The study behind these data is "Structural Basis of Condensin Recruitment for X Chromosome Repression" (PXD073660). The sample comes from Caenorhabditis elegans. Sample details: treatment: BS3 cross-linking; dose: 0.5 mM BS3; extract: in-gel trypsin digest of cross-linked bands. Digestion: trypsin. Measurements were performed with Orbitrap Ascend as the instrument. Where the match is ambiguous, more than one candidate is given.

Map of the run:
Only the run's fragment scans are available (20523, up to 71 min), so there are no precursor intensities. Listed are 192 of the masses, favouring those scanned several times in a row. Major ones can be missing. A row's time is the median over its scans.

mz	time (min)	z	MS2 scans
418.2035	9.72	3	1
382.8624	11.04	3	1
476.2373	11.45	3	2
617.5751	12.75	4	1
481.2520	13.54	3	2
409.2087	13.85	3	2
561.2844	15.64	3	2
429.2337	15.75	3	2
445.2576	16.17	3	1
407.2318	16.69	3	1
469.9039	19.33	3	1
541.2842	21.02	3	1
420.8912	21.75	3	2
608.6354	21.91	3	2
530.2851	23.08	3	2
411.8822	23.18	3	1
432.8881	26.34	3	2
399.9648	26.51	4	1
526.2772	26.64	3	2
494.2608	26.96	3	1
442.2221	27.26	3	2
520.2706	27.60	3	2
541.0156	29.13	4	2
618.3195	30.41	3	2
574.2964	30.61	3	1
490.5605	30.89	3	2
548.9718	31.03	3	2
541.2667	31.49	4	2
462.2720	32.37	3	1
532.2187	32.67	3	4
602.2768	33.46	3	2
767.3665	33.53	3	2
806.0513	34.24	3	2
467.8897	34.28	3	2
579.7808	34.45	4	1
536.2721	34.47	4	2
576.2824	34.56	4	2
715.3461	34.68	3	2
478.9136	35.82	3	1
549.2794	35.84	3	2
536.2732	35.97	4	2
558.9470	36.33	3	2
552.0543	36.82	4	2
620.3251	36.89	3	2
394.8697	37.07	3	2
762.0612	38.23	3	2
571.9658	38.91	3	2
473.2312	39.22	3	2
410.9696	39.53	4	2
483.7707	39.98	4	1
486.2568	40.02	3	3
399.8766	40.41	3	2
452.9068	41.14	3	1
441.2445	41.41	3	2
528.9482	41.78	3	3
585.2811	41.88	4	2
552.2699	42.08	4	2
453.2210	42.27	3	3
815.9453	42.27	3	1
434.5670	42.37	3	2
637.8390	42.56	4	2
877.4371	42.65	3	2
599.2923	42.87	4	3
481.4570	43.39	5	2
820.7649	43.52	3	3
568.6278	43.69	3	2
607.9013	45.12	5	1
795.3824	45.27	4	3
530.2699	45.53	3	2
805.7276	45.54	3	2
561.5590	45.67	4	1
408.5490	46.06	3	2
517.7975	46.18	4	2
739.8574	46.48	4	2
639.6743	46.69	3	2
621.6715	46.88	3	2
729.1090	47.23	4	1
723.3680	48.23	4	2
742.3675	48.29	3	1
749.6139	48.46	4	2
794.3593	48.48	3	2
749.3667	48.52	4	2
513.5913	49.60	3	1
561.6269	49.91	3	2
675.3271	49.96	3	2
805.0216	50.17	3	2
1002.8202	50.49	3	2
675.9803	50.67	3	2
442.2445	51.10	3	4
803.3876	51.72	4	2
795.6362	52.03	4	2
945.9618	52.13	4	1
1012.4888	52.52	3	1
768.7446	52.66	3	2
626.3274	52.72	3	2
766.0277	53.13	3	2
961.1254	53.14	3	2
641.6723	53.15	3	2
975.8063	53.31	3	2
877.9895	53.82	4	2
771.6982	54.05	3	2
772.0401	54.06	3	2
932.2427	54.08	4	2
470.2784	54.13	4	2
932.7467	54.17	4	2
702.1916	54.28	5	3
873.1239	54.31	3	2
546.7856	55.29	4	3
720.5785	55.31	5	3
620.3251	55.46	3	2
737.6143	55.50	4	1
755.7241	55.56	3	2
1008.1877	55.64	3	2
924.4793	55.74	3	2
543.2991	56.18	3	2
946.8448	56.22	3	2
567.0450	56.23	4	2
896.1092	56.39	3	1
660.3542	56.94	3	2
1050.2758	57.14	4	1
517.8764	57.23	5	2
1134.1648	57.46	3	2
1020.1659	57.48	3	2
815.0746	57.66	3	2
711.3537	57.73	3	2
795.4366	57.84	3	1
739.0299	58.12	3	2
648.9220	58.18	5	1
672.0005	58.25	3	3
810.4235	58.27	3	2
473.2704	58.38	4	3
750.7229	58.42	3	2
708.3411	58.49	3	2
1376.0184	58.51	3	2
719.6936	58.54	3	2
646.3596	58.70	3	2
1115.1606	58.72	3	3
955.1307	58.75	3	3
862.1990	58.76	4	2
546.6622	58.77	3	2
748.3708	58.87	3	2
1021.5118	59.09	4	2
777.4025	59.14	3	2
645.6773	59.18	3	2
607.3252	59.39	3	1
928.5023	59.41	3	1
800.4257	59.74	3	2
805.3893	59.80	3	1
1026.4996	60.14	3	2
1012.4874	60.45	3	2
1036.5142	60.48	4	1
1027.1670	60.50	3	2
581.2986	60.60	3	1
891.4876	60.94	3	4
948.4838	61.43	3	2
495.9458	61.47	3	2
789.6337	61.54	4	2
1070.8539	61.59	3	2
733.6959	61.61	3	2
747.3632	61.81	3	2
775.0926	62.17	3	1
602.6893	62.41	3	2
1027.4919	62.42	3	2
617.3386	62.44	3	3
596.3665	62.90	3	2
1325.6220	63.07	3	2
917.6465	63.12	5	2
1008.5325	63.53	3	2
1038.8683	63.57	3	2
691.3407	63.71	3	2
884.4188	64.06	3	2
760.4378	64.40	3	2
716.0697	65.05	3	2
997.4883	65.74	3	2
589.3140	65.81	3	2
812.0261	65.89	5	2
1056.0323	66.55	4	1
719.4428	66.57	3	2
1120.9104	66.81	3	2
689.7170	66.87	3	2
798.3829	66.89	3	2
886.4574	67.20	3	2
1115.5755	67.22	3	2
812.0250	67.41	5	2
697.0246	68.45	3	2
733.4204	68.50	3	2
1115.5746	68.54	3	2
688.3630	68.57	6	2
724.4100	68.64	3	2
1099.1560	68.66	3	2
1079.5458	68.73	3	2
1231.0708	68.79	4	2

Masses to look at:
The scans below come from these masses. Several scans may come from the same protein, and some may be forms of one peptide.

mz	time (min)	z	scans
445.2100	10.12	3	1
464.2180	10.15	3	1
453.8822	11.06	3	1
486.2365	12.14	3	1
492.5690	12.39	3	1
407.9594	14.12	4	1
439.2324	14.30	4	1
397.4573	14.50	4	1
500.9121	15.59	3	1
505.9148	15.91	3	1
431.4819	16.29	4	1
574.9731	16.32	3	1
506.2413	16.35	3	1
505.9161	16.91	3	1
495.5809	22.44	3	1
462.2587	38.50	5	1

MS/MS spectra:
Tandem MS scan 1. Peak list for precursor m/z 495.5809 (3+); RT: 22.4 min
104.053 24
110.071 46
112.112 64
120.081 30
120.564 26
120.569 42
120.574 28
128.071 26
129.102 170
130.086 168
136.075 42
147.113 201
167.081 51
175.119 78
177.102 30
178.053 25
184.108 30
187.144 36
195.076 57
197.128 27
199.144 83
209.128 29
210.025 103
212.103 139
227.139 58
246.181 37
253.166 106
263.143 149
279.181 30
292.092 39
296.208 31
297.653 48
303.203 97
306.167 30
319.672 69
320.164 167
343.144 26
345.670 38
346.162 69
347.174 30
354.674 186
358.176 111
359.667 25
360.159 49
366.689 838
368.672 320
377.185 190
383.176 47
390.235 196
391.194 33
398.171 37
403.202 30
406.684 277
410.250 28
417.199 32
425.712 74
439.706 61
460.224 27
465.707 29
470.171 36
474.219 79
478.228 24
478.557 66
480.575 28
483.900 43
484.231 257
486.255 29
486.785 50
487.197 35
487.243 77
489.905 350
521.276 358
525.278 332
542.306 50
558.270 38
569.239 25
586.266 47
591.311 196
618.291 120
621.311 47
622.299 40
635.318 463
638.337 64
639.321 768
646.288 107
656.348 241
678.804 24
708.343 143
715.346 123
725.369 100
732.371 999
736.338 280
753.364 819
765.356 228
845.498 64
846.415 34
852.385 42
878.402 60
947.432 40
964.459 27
Ions assigned:
- y1 +K, 147.11
- y2 +V, 246.18
- y3 +G, 303.20
- y4 +S, 390.24
- y5 +M, 521.28
- y6 +N, 635.32
- y7 +P, 732.37
- y7(2+), 366.69
- y8 +N, 846.42
- b2 +[+26.0157]-IR, 296.21
- b3 +N, 410.25
- b4 +D, 525.28
- b4(2+), 263.14
- b5 +N, 639.32
- b5(2+), 320.16
- b6 +N, 753.36
- b6(2+), 377.19
- b7(2+) +P, 425.71
- b8 +N, 964.46
- y1-H2O, 129.10
- y1-NH3, 130.09
- y6-NH3, 618.29
- y7-NH3, 715.35
- y7-NH3(2+), 358.18
- y11-H2O(2+), 586.27
- b2-NH3, 279.18
- b5-H2O, 621.31
- b5-NH3, 622.30
- b6-NH3, 736.34
- b6-NH3(2+), 368.67
- b7-NH3(2+), 417.20
- b8-NH3, 947.43
- b8-NH3(2+), 474.22
- a1, 112.11
- a6, 725.37
- precursor-NH3(3+), 489.91
- int(NP-CO), 184.11
- int(NP), 212.10
- int(PNM), 343.14
- int(PNMSG), 487.20
- Imm-M, 104.05
Rank 1: [+26.0157]-IRNDNNPNMSGVK, probability 85%
From: Chromosome condensation protein dpy-27 (dpy-27, P48996)

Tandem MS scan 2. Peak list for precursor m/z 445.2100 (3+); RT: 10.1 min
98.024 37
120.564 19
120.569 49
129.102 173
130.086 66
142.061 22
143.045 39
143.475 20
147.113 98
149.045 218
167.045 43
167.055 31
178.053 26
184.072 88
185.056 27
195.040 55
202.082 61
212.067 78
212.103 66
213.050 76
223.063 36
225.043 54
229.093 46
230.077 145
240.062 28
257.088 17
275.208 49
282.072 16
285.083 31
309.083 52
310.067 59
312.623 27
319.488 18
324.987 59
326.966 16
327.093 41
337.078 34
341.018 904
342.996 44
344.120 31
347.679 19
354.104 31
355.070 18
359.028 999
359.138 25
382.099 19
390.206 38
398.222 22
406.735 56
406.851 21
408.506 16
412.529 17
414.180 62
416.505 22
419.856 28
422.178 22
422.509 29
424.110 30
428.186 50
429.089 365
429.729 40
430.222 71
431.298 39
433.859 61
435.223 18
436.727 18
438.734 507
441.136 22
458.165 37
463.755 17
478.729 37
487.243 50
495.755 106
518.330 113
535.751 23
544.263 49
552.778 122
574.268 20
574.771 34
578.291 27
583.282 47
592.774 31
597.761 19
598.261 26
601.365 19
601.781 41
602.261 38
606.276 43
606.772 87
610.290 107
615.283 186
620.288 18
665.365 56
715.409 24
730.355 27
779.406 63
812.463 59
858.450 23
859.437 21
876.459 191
Ions assigned:
- y1 +K, 147.11
- y2 +K, 275.21
- y4 +GV, 431.30
- y5 +S, 518.33
- y6 +M[+15.9949], 665.37
- y7 +N, 779.41
- y7(2+), 390.21
- y8 +P, 876.46
- y8(2+), 438.73
- y9(2+) +N, 495.76
- y10(2+) +N, 552.78
- y11(2+) +D, 610.29
- b2 +ND, 230.08
- b3 +N, 344.12
- b4 +N, 458.17
- y1-H2O, 129.10
- y1-NH3, 130.09
- y6-CH4SO, 601.37
- y7-CH4SO, 715.41
- y8-CH4SO, 812.46
- y8-H2O, 858.45
- y8-NH3, 859.44
- y8-CH4SO(2+), 406.74
- y8-H2O(2+), 429.73
- y8-NH3(2+), 430.22
- y9-CH4SO(2+), 463.76
- y9-NH3(2+), 487.24
- y10-NH3(2+), 544.26
- y11-CH4SO(2+), 578.29
- y11-NH3(2+), 601.78
- b2-H2O, 212.07
- b2-NH3, 213.05
- b3-NH3, 327.09
- b4-NH3, 441.14
- a2, 202.08
- int(PNM[+15.9949]), 359.14
- int(PNM[+15.9949]SGV), 602.26
Rank 1: NDNNPNM[+15.9949]SGVKK, probability 99%
From: Chromosome condensation protein dpy-27 (dpy-27, P48996)

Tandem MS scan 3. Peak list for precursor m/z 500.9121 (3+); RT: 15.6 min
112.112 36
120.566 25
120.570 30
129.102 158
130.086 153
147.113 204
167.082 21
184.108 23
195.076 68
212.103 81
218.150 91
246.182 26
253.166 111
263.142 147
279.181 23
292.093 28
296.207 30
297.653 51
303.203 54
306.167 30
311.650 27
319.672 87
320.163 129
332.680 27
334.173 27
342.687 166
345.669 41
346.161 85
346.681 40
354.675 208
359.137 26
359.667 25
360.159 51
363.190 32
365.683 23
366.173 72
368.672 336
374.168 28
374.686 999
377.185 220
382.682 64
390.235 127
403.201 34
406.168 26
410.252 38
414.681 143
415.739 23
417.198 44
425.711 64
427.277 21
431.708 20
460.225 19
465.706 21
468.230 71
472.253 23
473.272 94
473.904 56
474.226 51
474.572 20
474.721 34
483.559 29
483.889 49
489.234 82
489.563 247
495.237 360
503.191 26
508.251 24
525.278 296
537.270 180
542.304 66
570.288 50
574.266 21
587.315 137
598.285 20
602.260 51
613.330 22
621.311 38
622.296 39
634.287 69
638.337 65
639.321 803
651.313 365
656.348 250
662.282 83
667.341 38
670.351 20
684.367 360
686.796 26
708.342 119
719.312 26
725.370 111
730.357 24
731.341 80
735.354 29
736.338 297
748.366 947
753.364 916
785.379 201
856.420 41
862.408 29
Compared with scan 1, the neutral mass is about 15.99 Da heavier. Recurring here: scan 1's b5(2+), b6, b6(2+), b7(2+), y1, y2, y3 and y4. Moved by the same mass, divided by the ion's charge: scan 1's y5 to 537.27, y6 to 651.31, y7 to 748.37, y7(2+) to 374.69, y8 to 862.41.
Ions assigned:
- y1 +K, 147.11
- y2 +V, 246.18
- y3 +G, 303.20
- y4 +S, 390.24
- y5 +M[+15.9949], 537.27
- y6 +N, 651.31
- y7 +P, 748.37
- y7(2+), 374.69
- y8 +N, 862.41
- y8(2+), 431.71
- b2 +[+26.0157]-IR, 296.21
- b3 +N, 410.25
- b4 +D, 525.28
- b4(2+), 263.14
- b5 +N, 639.32
- b5(2+), 320.16
- b6 +N, 753.36
- b6(2+), 377.19
- b7(2+) +P, 425.71
- y1-H2O, 129.10
- y1-NH3, 130.09
- y5-CH4SO, 473.27
- y6-CH4SO, 587.32
- y6-NH3, 634.29
- y7-CH4SO, 684.37
- y7-H2O, 730.36
- y7-NH3, 731.34
- y7-CH4SO(2+), 342.69
- y7-H2O(2+), 365.68
- y7-NH3(2+), 366.17
- b2-NH3, 279.18
- b4-NH3, 508.25
- b5-H2O, 621.31
- b5-NH3, 622.30
- b5-NH3(2+), 311.65
- b6-H2O, 735.35
- b6-NH3, 736.34
- b6-NH3(2+), 368.67
- b7-NH3(2+), 417.20
- a1, 112.11
- a6, 725.37
- precursor-NH3(3+), 495.24
- int(NP-CO), 184.11
- int(NP), 212.10
- int(M[+15.9949]SG), 292.09
- int(PNM[+15.9949]), 359.14
- int(PNM[+15.9949]SG), 503.19
- int(PNM[+15.9949]SGV), 602.26
Rank 1: [+26.0157]-IRNDNNPNM[+15.9949]SGVK, probability 85%
From: Chromosome condensation protein dpy-27 (dpy-27, P48996)

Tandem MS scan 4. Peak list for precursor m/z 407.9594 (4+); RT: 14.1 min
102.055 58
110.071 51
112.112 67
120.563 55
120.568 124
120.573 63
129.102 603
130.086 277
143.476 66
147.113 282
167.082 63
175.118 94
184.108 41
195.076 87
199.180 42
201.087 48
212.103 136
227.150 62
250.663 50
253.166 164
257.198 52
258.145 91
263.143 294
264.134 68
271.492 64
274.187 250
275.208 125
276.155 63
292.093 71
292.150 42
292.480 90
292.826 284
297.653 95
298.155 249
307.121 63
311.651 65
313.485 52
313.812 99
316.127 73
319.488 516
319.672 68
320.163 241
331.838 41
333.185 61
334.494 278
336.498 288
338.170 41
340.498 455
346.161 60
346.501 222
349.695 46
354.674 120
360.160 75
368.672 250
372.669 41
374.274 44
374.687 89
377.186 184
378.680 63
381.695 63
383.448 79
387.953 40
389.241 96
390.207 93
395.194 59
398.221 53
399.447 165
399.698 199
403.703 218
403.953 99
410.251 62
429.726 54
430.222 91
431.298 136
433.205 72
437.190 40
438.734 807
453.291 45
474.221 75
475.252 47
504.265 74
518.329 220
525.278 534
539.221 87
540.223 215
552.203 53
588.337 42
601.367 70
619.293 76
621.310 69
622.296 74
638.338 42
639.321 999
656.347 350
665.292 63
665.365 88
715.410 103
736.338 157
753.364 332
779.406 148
Relative to scan 3, the neutral mass is about 128.09 Da heavier. Shared peaks include that scan's b3, b4, b4(2+), b5, b5(2+), b6, b6(2+) and y1. Shifted by that mass: that scan's y2 to 374.27 (y3 here), y3 to 431.30 (y4 here), y4 to 518.33 (y5 here), y5 to 665.37 (y6 here), y6 to 779.41 (y7 here).
Ions assigned:
- y1 +K, 147.11
- y2 +K, 275.21
- y3 +V, 374.27
- y4 +G, 431.30
- y5 +S, 518.33
- y6 +M[+15.9949], 665.37
- y6(2+), 333.19
- y7 +N, 779.41
- y7(2+), 390.21
- y8(2+) +P, 438.73
- y8(3+), 292.83
- b3 +[+26.0157]-IRN, 410.25
- b4 +D, 525.28
- b4(2+), 263.14
- b5 +N, 639.32
- b5(2+), 320.16
- b6 +N, 753.36
- b6(2+), 377.19
- y1-H2O, 129.10
- y1-NH3, 130.09
- y2-H2O, 257.20
- y5-H2O(2+), 250.66
- y6-CH4SO, 601.37
- y7-CH4SO, 715.41
- y7-NH3(2+), 381.70
- y8-H2O(2+), 429.73
- y8-NH3(2+), 430.22
- b5-H2O, 621.31
- b5-NH3, 622.30
- b5-NH3(2+), 311.65
- b6-NH3, 736.34
- b6-NH3(2+), 368.67
- b8-NH3(2+), 474.22
- a1, 112.11
- precursor-NH3(4+), 403.70
- int(NP-CO), 184.11
- int(NP), 212.10
- precursor-NH3(4+)+i, 403.95
Rank 1: [+26.0157]-IRNDNNPNM[+15.9949]SGVKK, probability 60%
From: Chromosome condensation protein dpy-27 (dpy-27, P48996), if the peptide is right

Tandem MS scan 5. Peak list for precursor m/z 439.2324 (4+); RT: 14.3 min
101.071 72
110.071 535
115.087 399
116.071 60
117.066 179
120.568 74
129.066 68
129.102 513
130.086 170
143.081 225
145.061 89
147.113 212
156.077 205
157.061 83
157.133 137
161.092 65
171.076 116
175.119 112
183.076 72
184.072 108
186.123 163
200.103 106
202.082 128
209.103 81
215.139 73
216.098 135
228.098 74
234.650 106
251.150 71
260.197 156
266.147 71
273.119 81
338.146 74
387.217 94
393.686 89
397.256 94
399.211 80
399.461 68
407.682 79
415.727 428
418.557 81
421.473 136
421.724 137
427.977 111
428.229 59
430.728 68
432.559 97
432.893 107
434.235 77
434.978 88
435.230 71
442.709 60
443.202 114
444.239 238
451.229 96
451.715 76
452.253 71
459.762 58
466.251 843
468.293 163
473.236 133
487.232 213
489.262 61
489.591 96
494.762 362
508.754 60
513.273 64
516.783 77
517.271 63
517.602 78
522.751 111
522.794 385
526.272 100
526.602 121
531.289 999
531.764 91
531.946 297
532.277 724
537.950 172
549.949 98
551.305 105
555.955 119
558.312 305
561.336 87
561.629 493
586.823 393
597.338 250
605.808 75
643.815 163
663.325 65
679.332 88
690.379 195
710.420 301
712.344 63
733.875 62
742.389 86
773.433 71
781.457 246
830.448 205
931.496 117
Ions assigned:
- y1 +K, 147.11
- y2 +L, 260.20
- y3 +H, 397.26
- y4 +A, 468.29
- y4(2+), 234.65
- y5 +E, 597.34
- y6 +L, 710.42
- y7 +A, 781.46
- y8(2+) +H, 459.76
- y9(2+) +N, 516.78
- y11(3+) +KH[+57.0215], 452.25
- y12(2+) +E, 742.39
- y13(3+) +Q, 537.95
- y14(3+) +A, 561.63
- y14(4+), 421.47
- b2 +AA, 143.08
- b8(2+), 487.23
- b9(2+) +A, 522.75
- b11(2+) +LE, 643.82
- b12(2+) +A, 679.33
- y1-H2O, 129.10
- y1-NH3, 130.09
- y12-NH3(2+), 733.88
- a2, 115.09
- precursor-NH3(4+), 434.98
- int(EAH), 338.15
- int(HALE), 451.23
- Imm-Q, 101.07
- Imm-H, 110.07
- y14(4+)+i, 421.72
- precursor-NH3(4+)+i, 435.23
Rank 1: AAQEKH[+57.0215]NHALEAHLK, probability 30%; or AAQEK[+57.0215]HNHALEAHLK, probability 25%; or AAQE[+57.0215]KHNHALEAHLK, probability 10%; or [+57.0215]-AAQEKHNHALEAHLK, probability 5%
Same sequence; the site is what is uncertain.
From: Chromosome condensation protein dpy-27 (dpy-27, P48996), if the peptide is right

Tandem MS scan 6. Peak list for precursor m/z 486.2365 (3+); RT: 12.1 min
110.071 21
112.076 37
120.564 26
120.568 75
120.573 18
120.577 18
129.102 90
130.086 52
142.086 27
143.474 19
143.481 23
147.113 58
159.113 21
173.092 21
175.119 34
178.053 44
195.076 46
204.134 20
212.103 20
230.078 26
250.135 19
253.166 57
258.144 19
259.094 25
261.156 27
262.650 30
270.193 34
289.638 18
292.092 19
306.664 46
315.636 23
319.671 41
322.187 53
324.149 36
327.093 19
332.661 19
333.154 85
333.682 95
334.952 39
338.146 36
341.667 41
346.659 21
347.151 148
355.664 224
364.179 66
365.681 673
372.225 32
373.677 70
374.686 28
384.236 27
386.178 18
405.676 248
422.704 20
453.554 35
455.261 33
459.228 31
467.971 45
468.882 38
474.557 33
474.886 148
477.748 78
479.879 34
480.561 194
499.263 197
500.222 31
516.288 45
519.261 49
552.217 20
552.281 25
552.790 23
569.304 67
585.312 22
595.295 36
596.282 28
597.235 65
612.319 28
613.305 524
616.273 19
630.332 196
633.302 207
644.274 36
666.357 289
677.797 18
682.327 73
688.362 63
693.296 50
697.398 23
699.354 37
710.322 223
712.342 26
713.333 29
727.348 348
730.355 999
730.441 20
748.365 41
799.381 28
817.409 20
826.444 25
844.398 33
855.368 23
Ions assigned:
- y1 +K, 147.11
- y4 +S[-18.0106]GV, 372.23
- y5 +M[+15.9949], 519.26
- y6 +N, 633.30
- y7 +P, 730.36
- y7(2+), 365.68
- y8 +N, 844.40
- y8(2+), 422.70
- b2 +IR, 270.19
- b3 +N, 384.24
- b4 +D, 499.26
- b4(2+), 250.14
- b5 +N, 613.31
- b6 +N, 727.35
- b6(2+), 364.18
- y1-H2O, 129.10
- y1-NH3, 130.09
- y5-CH4SO, 455.26
- y6-CH4SO, 569.30
- y6-NH3, 616.27
- y7-CH4SO, 666.36
- y7-H2O, 712.34
- y7-NH3, 713.33
- y7-CH4SO(2+), 333.68
- b2-NH3, 253.17
- b5-H2O, 595.30
- b5-NH3, 596.28
- b6-NH3, 710.32
- b6-NH3(2+), 355.66
- a5, 585.31
- a6, 699.35
- precursor-NH3(3+), 480.56
- int(NP), 212.10
- int(ND), 230.08
- int(RND), 386.18
- int(RNDN), 500.22
Rank 1: IRNDNNPNM[+15.9949]S[-18.0106]GVK, probability 85%
From: Chromosome condensation protein dpy-27 (dpy-27, P48996)

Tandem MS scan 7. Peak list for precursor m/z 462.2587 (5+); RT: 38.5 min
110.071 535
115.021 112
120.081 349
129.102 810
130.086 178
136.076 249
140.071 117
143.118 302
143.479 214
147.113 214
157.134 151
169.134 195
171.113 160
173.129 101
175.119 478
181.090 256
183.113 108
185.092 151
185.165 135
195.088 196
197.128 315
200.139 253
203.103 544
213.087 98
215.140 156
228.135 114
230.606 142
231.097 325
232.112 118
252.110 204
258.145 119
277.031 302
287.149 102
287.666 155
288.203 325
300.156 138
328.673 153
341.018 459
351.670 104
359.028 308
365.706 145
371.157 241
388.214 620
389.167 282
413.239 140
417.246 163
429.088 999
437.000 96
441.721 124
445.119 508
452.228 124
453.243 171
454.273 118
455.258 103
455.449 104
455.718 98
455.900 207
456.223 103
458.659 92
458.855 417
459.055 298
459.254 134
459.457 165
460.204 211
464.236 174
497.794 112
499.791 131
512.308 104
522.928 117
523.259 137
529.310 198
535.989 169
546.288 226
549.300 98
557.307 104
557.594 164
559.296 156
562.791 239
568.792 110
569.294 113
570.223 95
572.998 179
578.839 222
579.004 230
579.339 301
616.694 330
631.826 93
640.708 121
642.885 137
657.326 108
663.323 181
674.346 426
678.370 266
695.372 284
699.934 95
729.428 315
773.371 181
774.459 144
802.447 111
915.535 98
Ions assigned:
- y1 +R, 175.12
- y2 +I, 288.20
- y3 +E, 417.25
- y4 +E, 546.29
- y5 +Q, 674.35
- y6 +K, 802.45
- y7 +L, 915.54
- y9(2+) +LQ, 578.84
- y10(2+) +K, 642.89
- y12(3+) +HL, 512.31
- y13(3+) +A, 535.99
- y14(3+) +E, 579.00
- y15(3+) +L, 616.69
- b2 +HN, 252.11
- b3 +H, 389.17
- b3(2+), 195.09
- b4 +A, 460.20
- b4(2+), 230.61
- b5(2+) +L, 287.15
- b6(2+) +E, 351.67
- b7 +A, 773.37
- b8(2+) +H, 455.72
- y5-NH3, 657.33
- y5-H2O(2+), 328.67
- b3-H2O, 371.16
- precursor-H2O(5+), 458.66
- precursor-NH3(5+), 458.86
- Imm-H, 110.07
- b8(2+)+i, 456.22
- precursor-NH3(5+)+i, 459.06
- precursor-NH3(5+)+2i, 459.25
- precursor-NH3(5+)+3i, 459.46
- y14(3+)+i, 579.34
Rank 1: HNHALEAHLKLQLKQEEIR, probability 99%
From: Chromosome condensation protein dpy-27 (dpy-27, P48996)

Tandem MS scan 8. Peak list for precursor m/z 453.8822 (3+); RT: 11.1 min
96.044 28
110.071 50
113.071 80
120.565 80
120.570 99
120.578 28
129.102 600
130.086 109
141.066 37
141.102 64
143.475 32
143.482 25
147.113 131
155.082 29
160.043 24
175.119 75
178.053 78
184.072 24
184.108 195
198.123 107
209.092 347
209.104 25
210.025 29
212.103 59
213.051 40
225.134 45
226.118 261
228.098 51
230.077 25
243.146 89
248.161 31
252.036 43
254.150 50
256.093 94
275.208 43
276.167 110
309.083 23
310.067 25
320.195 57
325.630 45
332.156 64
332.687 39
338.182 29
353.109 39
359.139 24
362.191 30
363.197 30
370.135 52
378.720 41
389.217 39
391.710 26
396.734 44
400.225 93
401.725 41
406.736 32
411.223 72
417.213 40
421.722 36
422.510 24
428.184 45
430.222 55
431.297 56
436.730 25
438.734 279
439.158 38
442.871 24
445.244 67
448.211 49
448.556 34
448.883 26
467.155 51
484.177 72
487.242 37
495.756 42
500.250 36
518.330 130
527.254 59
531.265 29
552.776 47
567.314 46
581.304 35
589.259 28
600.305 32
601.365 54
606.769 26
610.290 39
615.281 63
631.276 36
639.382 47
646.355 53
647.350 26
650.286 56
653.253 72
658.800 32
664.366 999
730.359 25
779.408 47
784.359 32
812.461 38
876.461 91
Relative to scan 2, this peptide measures about 26.02 Da heavier. Shared peaks include scan 2's y4, y5, y7, y8, y8(2+), y9(2+), y10(2+) and y11(2+). Shifted by that mass: scan 2's b2 to 256.09, b3 to 370.14, b4 to 484.18.
Ions assigned:
- y1 +K, 147.11
- y2 +K, 275.21
- y4 +GV, 431.30
- y5 +S, 518.33
- y7 +NM[+15.9949], 779.41
- y8 +P, 876.46
- y8(2+), 438.73
- y9(2+) +N, 495.76
- y10(2+) +N, 552.78
- y11(2+) +D, 610.29
- b1 +[+26.0157]-N, 141.07
- b2 +D, 256.09
- b3 +N, 370.14
- b4 +N, 484.18
- y1-H2O, 129.10
- y1-NH3, 130.09
- y6-CH4SO, 601.37
- y6-H2O, 647.35
- y8-CH4SO, 812.46
- y8-CH4SO(2+), 406.74
- y8-NH3(2+), 430.22
- y9-NH3(2+), 487.24
- b3-NH3, 353.11
- b4-NH3, 467.16
- a1, 113.07
- a2, 228.10
- precursor-NH3(3+), 448.21
- int(PNM[+15.9949]), 359.14
Rank 1: [+26.0157]-NDNNPNM[+15.9949]SGVKK, probability 85%
From: Chromosome condensation protein dpy-27 (dpy-27, P48996)

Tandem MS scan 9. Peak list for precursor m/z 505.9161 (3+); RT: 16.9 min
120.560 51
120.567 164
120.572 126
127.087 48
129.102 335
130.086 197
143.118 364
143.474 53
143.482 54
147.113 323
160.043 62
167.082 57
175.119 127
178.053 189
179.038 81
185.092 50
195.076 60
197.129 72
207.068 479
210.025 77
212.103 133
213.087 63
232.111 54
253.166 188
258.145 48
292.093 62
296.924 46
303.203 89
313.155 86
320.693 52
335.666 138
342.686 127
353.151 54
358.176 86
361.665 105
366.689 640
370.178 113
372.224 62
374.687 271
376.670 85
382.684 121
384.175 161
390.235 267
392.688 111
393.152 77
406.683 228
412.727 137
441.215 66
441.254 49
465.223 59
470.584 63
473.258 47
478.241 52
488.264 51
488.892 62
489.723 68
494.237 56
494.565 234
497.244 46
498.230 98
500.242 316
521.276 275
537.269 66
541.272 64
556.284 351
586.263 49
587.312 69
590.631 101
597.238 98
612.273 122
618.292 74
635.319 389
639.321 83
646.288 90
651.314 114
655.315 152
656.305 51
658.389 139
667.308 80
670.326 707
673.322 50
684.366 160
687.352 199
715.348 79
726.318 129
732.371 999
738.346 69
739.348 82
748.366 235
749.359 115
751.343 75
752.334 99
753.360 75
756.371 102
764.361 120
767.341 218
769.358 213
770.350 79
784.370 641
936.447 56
Ions assigned:
- y1 +K, 147.11
- y3 +GV, 303.20
- y4 +S, 390.24
- y5 +M, 521.28
- y6 +N, 635.32
- y7 +P, 732.37
- y7(2+), 366.69
- b4, 556.28
- b5 +N, 670.33
- b5(2+), 335.67
- b6 +N, 784.37
- b6(2+), 392.69
- b7(2+) +P, 441.22
- y1-H2O, 129.10
- y1-NH3, 130.09
- y4-H2O, 372.22
- y6-NH3, 618.29
- y7-NH3, 715.35
- y7-NH3(2+), 358.18
- b2-NH3, 253.17
- b2-NH3(2+), 127.09
- b6-NH3, 767.34
- b6-NH3(2+), 384.18
- b8-NH3(2+), 489.72
- a6, 756.37
- precursor-NH3(3+), 500.24
- int(NP), 212.10
- int(PNMSGV), 586.26
Rank 1: IRND[+57.0215]NNPNMSGVK, probability 40%; or [+57.0215]-IRNDNNPNMSGVK, probability 35%
Same sequence; the site is what is uncertain.
From: Chromosome condensation protein dpy-27 (dpy-27, P48996), if the peptide is right

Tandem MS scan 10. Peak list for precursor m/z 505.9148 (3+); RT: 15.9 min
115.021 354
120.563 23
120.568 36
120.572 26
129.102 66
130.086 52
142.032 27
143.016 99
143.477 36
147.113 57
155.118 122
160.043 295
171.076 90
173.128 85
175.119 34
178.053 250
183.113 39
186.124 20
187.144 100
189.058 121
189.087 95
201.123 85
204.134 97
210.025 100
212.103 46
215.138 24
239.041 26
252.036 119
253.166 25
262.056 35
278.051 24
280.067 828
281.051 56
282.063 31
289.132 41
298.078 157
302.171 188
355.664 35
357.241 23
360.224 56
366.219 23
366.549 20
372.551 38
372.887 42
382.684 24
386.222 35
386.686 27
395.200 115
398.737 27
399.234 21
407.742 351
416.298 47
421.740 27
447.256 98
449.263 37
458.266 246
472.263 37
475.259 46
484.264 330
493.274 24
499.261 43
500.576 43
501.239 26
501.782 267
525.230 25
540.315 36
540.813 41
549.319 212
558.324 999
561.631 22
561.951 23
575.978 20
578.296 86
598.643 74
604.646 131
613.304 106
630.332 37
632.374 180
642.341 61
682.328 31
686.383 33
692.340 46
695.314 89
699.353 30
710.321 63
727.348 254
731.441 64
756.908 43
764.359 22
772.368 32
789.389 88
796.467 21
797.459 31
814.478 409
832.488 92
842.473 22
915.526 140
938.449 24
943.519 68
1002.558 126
Ions assigned: -
Rank 1: unassigned

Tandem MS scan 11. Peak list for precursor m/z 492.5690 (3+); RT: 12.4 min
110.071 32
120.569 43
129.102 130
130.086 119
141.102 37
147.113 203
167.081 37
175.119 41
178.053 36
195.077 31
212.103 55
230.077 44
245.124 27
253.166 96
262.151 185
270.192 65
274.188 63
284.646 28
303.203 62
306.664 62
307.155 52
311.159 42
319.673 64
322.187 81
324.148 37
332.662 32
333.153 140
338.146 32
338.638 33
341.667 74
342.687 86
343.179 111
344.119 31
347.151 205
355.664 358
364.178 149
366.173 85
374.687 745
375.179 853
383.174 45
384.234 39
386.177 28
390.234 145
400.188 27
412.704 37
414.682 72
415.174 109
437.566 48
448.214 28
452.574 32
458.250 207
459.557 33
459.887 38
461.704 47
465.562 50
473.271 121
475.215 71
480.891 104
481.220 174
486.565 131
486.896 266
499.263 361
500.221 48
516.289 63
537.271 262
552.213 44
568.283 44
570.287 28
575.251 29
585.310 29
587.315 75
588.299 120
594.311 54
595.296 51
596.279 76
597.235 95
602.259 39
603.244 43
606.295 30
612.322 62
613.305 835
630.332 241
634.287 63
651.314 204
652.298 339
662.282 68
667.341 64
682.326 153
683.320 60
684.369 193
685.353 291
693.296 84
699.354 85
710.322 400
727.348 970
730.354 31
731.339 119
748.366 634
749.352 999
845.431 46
Compared with scan 6, this peptide measures about 19.00 Da heavier. Recurring here: scan 6's b2, b3, b4, b5, b6, b6(2+) and y1. Shifted by that mass, divided by the ion's charge: scan 6's y6 to 652.30, y7 to 749.35, y7(2+) to 375.18.
Ions assigned:
- y1 +K, 147.11
- y3 +GV, 303.20
- y4 +S, 390.23
- y5 +M[+15.9949], 537.27
- y6 +N[+0.9840], 652.30
- y7 +P, 749.35
- y7(2+), 375.18
- b2 +IR, 270.19
- b3 +N, 384.23
- b4 +D, 499.26
- b5 +N, 613.31
- b5(2+), 307.16
- b6 +N, 727.35
- b6(2+), 364.18
- b7(2+) +P, 412.70
- y1-H2O, 129.10
- y1-NH3, 130.09
- y5-CH4SO, 473.27
- y6-CH4SO, 588.30
- y6-H2O, 634.29
- y7-CH4SO, 685.35
- y7-H2O, 731.34
- y7-CH4SO(2+), 343.18
- y7-H2O(2+), 366.17
- b2-NH3, 253.17
- b5-H2O, 595.30
- b5-NH3, 596.28
- b6-NH3, 710.32
- b6-NH3(2+), 355.66
- b8-NH3(2+), 461.70
- a5, 585.31
- a6, 699.35
- precursor-H2O(3+), 486.57
- precursor-NH3(3+), 486.90
- int(NP), 212.10
- int(ND), 230.08
- int(NDN), 344.12
- int(RND), 386.18
- int(RNDN), 500.22
- int(PN[+0.9840]M[+15.9949]SGV), 603.24
Rank 1: IRNDNNPN[+0.9840]M[+15.9949]SGVK, probability 90%; or IRNDNNPNM[+15.9949]SGVK via the M+1 peak, probability 5%
Deamidation and a 13C precursor both add about 1 Da.
From: Chromosome condensation protein dpy-27 (dpy-27, P48996)

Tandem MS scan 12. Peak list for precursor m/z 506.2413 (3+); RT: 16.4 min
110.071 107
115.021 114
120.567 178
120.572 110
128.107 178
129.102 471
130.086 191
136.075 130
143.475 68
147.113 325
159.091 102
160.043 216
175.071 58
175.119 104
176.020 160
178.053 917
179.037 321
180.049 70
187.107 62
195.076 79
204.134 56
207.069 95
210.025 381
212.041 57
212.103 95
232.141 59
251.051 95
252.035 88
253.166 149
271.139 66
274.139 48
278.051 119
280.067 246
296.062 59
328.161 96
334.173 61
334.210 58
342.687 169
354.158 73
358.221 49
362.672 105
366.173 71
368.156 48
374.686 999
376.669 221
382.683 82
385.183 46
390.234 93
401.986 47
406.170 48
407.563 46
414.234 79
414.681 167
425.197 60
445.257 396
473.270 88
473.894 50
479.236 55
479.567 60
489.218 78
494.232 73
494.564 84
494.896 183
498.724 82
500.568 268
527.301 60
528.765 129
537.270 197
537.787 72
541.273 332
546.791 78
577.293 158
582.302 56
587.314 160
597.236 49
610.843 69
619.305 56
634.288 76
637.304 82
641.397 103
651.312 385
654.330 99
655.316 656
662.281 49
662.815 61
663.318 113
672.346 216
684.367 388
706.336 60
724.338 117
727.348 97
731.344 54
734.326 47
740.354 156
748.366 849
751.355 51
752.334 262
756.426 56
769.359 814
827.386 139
Ions assigned:
- y1 +K, 147.11
- y4 +SGV, 390.23
- y5 +M[+15.9949], 537.27
- y6 +N, 651.31
- y7 +P, 748.37
- y7(2+), 374.69
- b4, 541.27
- b4(2+), 271.14
- b5 +N, 655.32
- b5(2+), 328.16
- b6 +N, 769.36
- b6(2+), 385.18
- y1-H2O, 129.10
- y1-NH3, 130.09
- y4-NH3(2+), 187.11
- y5-CH4SO, 473.27
- y6-CH4SO, 587.31
- y6-NH3, 634.29
- y7-CH4SO, 684.37
- y7-NH3, 731.34
- y7-CH4SO(2+), 342.69
- y7-NH3(2+), 366.17
- b5-H2O, 637.30
- b6-NH3, 752.33
- b6-NH3(2+), 376.67
- b7-NH3(2+), 425.20
- a1, 128.11
- precursor-NH3(3+), 500.57
- int(NP), 212.10
Rank 1: [+42.0106]-IRNDNNPNM[+15.9949]SGVK, probability 30%
From: Chromosome condensation protein dpy-27 (dpy-27, P48996), if the peptide is right

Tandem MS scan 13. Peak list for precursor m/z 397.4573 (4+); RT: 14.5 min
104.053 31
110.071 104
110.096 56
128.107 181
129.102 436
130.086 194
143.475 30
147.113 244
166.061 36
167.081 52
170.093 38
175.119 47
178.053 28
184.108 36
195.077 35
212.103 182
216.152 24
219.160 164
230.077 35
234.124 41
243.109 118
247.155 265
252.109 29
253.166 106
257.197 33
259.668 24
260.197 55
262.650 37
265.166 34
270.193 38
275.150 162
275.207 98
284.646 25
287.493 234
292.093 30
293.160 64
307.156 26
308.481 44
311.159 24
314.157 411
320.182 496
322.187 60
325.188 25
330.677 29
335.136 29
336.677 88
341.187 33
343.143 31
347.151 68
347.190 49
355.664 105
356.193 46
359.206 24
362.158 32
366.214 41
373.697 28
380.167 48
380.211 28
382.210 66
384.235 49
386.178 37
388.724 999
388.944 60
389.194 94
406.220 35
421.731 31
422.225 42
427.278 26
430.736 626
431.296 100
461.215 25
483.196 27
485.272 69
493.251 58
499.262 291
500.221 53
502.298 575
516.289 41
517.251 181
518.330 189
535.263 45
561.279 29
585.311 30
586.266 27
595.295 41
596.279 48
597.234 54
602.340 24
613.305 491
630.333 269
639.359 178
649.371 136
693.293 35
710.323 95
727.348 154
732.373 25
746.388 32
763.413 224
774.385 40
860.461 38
Compared with scan 2, the neutral mass is about 253.19 Da heavier. The peaks in common include that scan's y1, y2, y4 and y5.
Ions assigned:
- y1 +K, 147.11
- y2 +K, 275.21
- y4 +GV, 431.30
- y4(2+), 216.15
- y5 +S, 518.33
- y5(2+), 259.67
- y6 +M, 649.37
- y6(2+), 325.19
- y7 +N, 763.41
- y7(2+), 382.21
- y8 +P, 860.46
- y8(2+), 430.74
- y8(3+), 287.49
- b2 +IR, 270.19
- b3 +N, 384.24
- b4 +D, 499.26
- b5 +N, 613.31
- b5(2+), 307.16
- b6 +N, 727.35
- y1-H2O, 129.10
- y1-NH3, 130.09
- y2-H2O, 257.20
- y7-NH3, 746.39
- y7-NH3(2+), 373.70
- y8-H2O(2+), 421.73
- y8-NH3(2+), 422.23
- b2-NH3, 253.17
- b3-NH3(2+), 184.11
- b5-H2O, 595.30
- b5-NH3, 596.28
- b6-NH3, 710.32
- b6-NH3(2+), 355.66
- b8-NH3(2+), 461.22
- a5, 585.31
- int(PNM), 343.14
- int(RND), 386.18
- int(RNDN), 500.22
- int(PNMSGV), 586.27
- Imm-M, 104.05
Rank 1: IRNDNNPNMSGVKK, probability 99%
From: Chromosome condensation protein dpy-27 (dpy-27, P48996)

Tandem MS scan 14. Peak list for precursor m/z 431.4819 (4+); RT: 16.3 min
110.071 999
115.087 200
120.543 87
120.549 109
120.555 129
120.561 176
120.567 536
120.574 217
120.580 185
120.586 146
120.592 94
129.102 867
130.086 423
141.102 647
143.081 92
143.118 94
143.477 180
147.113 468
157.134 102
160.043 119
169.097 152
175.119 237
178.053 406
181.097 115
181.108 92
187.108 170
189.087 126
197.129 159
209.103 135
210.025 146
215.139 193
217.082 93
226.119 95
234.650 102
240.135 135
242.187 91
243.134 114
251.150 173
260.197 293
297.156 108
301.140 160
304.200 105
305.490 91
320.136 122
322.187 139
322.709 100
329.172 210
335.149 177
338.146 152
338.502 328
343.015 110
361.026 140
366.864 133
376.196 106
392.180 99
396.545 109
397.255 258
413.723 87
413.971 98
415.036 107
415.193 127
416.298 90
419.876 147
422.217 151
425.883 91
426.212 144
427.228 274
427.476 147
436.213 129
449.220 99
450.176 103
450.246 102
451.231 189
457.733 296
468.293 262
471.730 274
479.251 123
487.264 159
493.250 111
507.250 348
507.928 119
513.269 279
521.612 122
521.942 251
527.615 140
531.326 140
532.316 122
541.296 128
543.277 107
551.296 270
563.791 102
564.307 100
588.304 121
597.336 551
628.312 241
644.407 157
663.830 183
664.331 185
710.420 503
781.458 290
Ions assigned: -
Rank 1: no peptide assigned

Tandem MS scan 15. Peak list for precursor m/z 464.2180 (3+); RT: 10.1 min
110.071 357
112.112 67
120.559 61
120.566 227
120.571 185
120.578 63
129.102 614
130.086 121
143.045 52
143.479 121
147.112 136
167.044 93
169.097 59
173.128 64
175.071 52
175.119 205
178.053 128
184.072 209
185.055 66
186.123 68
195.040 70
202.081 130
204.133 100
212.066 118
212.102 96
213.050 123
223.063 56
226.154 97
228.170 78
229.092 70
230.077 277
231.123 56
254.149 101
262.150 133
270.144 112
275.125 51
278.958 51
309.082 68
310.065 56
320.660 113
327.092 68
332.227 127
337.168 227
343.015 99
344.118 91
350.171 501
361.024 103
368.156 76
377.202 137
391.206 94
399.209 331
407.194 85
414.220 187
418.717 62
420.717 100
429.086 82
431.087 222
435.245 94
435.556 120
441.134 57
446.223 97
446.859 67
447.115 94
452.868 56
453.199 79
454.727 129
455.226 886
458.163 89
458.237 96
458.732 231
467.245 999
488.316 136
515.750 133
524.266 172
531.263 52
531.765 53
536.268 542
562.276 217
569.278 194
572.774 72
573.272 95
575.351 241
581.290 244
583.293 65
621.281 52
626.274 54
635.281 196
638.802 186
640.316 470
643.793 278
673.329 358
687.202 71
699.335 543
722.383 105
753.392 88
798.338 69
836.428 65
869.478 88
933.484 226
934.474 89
Compared with scan 2, this peptide measures about 57.02 Da heavier. Shared peaks include that scan's b2, b3, b4 and y1. Shifted by that mass: scan 2's y2 to 332.23, y4 to 488.32, y5 to 575.35, y6 to 722.38, y7 to 836.43.
Ions assigned:
- y1 +K, 147.11
- y2 +K[+57.0215], 332.23
- y4 +GV, 488.32
- y5 +S, 575.35
- y6 +M[+15.9949], 722.38
- y7 +N, 836.43
- y7(2+), 418.72
- y8 +P, 933.48
- y8(2+), 467.25
- y9(2+) +N, 524.27
- y10(2+) +N, 581.29
- y11(2+) +D, 638.80
- b2 +ND, 230.08
- b3 +N, 344.12
- b4 +N, 458.16
- y1-H2O, 129.10
- y1-NH3, 130.09
- y8-CH4SO, 869.48
- y8-CH4SO(2+), 435.25
- y8-H2O(2+), 458.24
- y8-NH3(2+), 458.73
- y9-NH3(2+), 515.75
- y10-NH3(2+), 572.77
- b2-H2O, 212.07
- b2-NH3, 213.05
- b3-NH3, 327.09
- b4-NH3, 441.13
- a2, 202.08
- y10-NH3(2+)+i, 573.27
Rank 1: NDNNPNM[+15.9949]SGVK[+57.0215]K, probability 75%
From: Chromosome condensation protein dpy-27 (dpy-27, P48996), if the peptide is right

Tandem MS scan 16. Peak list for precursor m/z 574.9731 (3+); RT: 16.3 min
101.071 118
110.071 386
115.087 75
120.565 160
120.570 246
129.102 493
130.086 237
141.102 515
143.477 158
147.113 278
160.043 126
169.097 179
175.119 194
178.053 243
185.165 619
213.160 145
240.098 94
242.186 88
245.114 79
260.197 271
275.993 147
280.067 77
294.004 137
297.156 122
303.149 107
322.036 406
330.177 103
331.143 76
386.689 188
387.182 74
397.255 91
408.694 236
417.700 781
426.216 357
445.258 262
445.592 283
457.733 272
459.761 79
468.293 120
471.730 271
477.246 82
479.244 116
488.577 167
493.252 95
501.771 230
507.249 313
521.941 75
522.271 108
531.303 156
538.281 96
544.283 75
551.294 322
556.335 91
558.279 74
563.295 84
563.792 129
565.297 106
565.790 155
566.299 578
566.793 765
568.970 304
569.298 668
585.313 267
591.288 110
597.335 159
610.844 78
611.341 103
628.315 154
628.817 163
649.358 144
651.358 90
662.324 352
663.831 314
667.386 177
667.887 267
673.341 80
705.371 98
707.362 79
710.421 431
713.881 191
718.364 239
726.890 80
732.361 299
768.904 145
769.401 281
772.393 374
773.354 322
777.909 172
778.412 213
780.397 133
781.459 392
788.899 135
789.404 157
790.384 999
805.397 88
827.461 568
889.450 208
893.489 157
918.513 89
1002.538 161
Ions assigned:
- y1 +K, 147.11
- y2 +L, 260.20
- y3 +H, 397.26
- y4 +A, 468.29
- y5 +E, 597.34
- y6 +L, 710.42
- y7 +A, 781.46
- y8 +H, 918.51
- y8(2+), 459.76
- y10(2+) +HN, 585.31
- y11(2+) +K, 649.36
- y12(2+) +E, 713.88
- y13(2+) +Q, 777.91
- b2 +[+26.0157]-AA, 169.10
- b3 +Q, 297.16
- b7, 805.40
- b8(2+) +H, 471.73
- b9(2+) +A, 507.25
- b10(2+) +L, 563.79
- b11(2+) +E, 628.32
- b12(2+) +A, 663.83
- b13(2+) +H, 732.36
- b14(2+) +L, 788.90
- y1-H2O, 129.10
- y1-NH3, 130.09
- y2-H2O, 242.19
- y12-NH3(2+), 705.37
- y13-H2O(2+), 768.90
- y13-NH3(2+), 769.40
- b6-H2O, 673.34
- a2, 141.10
- precursor-H2O(3+), 568.97
- precursor-NH3(3+), 569.30
- Imm-Q, 101.07
- Imm-H, 110.07
- b11(2+)+i, 628.82
- y13(2+)+i, 778.41
- b14(2+)+i, 789.40
Rank 1: [+26.0157]-AAQEKHNHALEAHLK, probability 80%
From: Chromosome condensation protein dpy-27 (dpy-27, P48996), if the peptide is right

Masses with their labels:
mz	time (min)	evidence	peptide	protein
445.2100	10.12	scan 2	NDNNPNM[+15.9949]SGVKK	dpy-27
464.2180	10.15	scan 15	NDNNPNM[+15.9949]SGVK[+57.0215]K (uncertain)	dpy-27, if the peptide is right
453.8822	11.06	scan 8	[+26.0157]-NDNNPNM[+15.9949]SGVKK	dpy-27
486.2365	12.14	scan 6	IRNDNNPNM[+15.9949]S[-18.0106]GVK	dpy-27
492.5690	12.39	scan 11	IRNDNNPN[+0.9840]M[+15.9949]SGVK	dpy-27
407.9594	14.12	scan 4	[+26.0157]-IRNDNNPNM[+15.9949]SGVKK (uncertain)	dpy-27, if the peptide is right
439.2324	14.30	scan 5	AAQEKH[+57.0215]NHALEAHLK (only a guess)	dpy-27, if the peptide is right
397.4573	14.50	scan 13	IRNDNNPNMSGVKK	dpy-27
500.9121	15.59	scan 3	[+26.0157]-IRNDNNPNM[+15.9949]SGVK	dpy-27
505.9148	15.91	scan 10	not assigned	-
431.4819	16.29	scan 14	not assigned	-
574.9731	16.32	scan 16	[+26.0157]-AAQEKHNHALEAHLK (uncertain)	dpy-27, if the peptide is right
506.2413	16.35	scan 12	[+42.0106]-IRNDNNPNM[+15.9949]SGVK (only a guess)	dpy-27, if the peptide is right
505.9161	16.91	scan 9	IRND[+57.0215]NNPNMSGVK (only a guess)	dpy-27, if the peptide is right
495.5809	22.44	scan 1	[+26.0157]-IRNDNNPNMSGVK	dpy-27
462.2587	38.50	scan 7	HNHALEAHLKLQLKQEEIR	dpy-27

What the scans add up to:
- Scans 1, 2, 3, 6, 7, 8, 11 and 13: 4 peptides of Chromosome condensation protein dpy-27 (dpy-27, P48996). These scans cover residues 771-784 and 797-815 of its 1469 residues. Scans 4, 5, 9, 12, 15 and 16 may belong here too.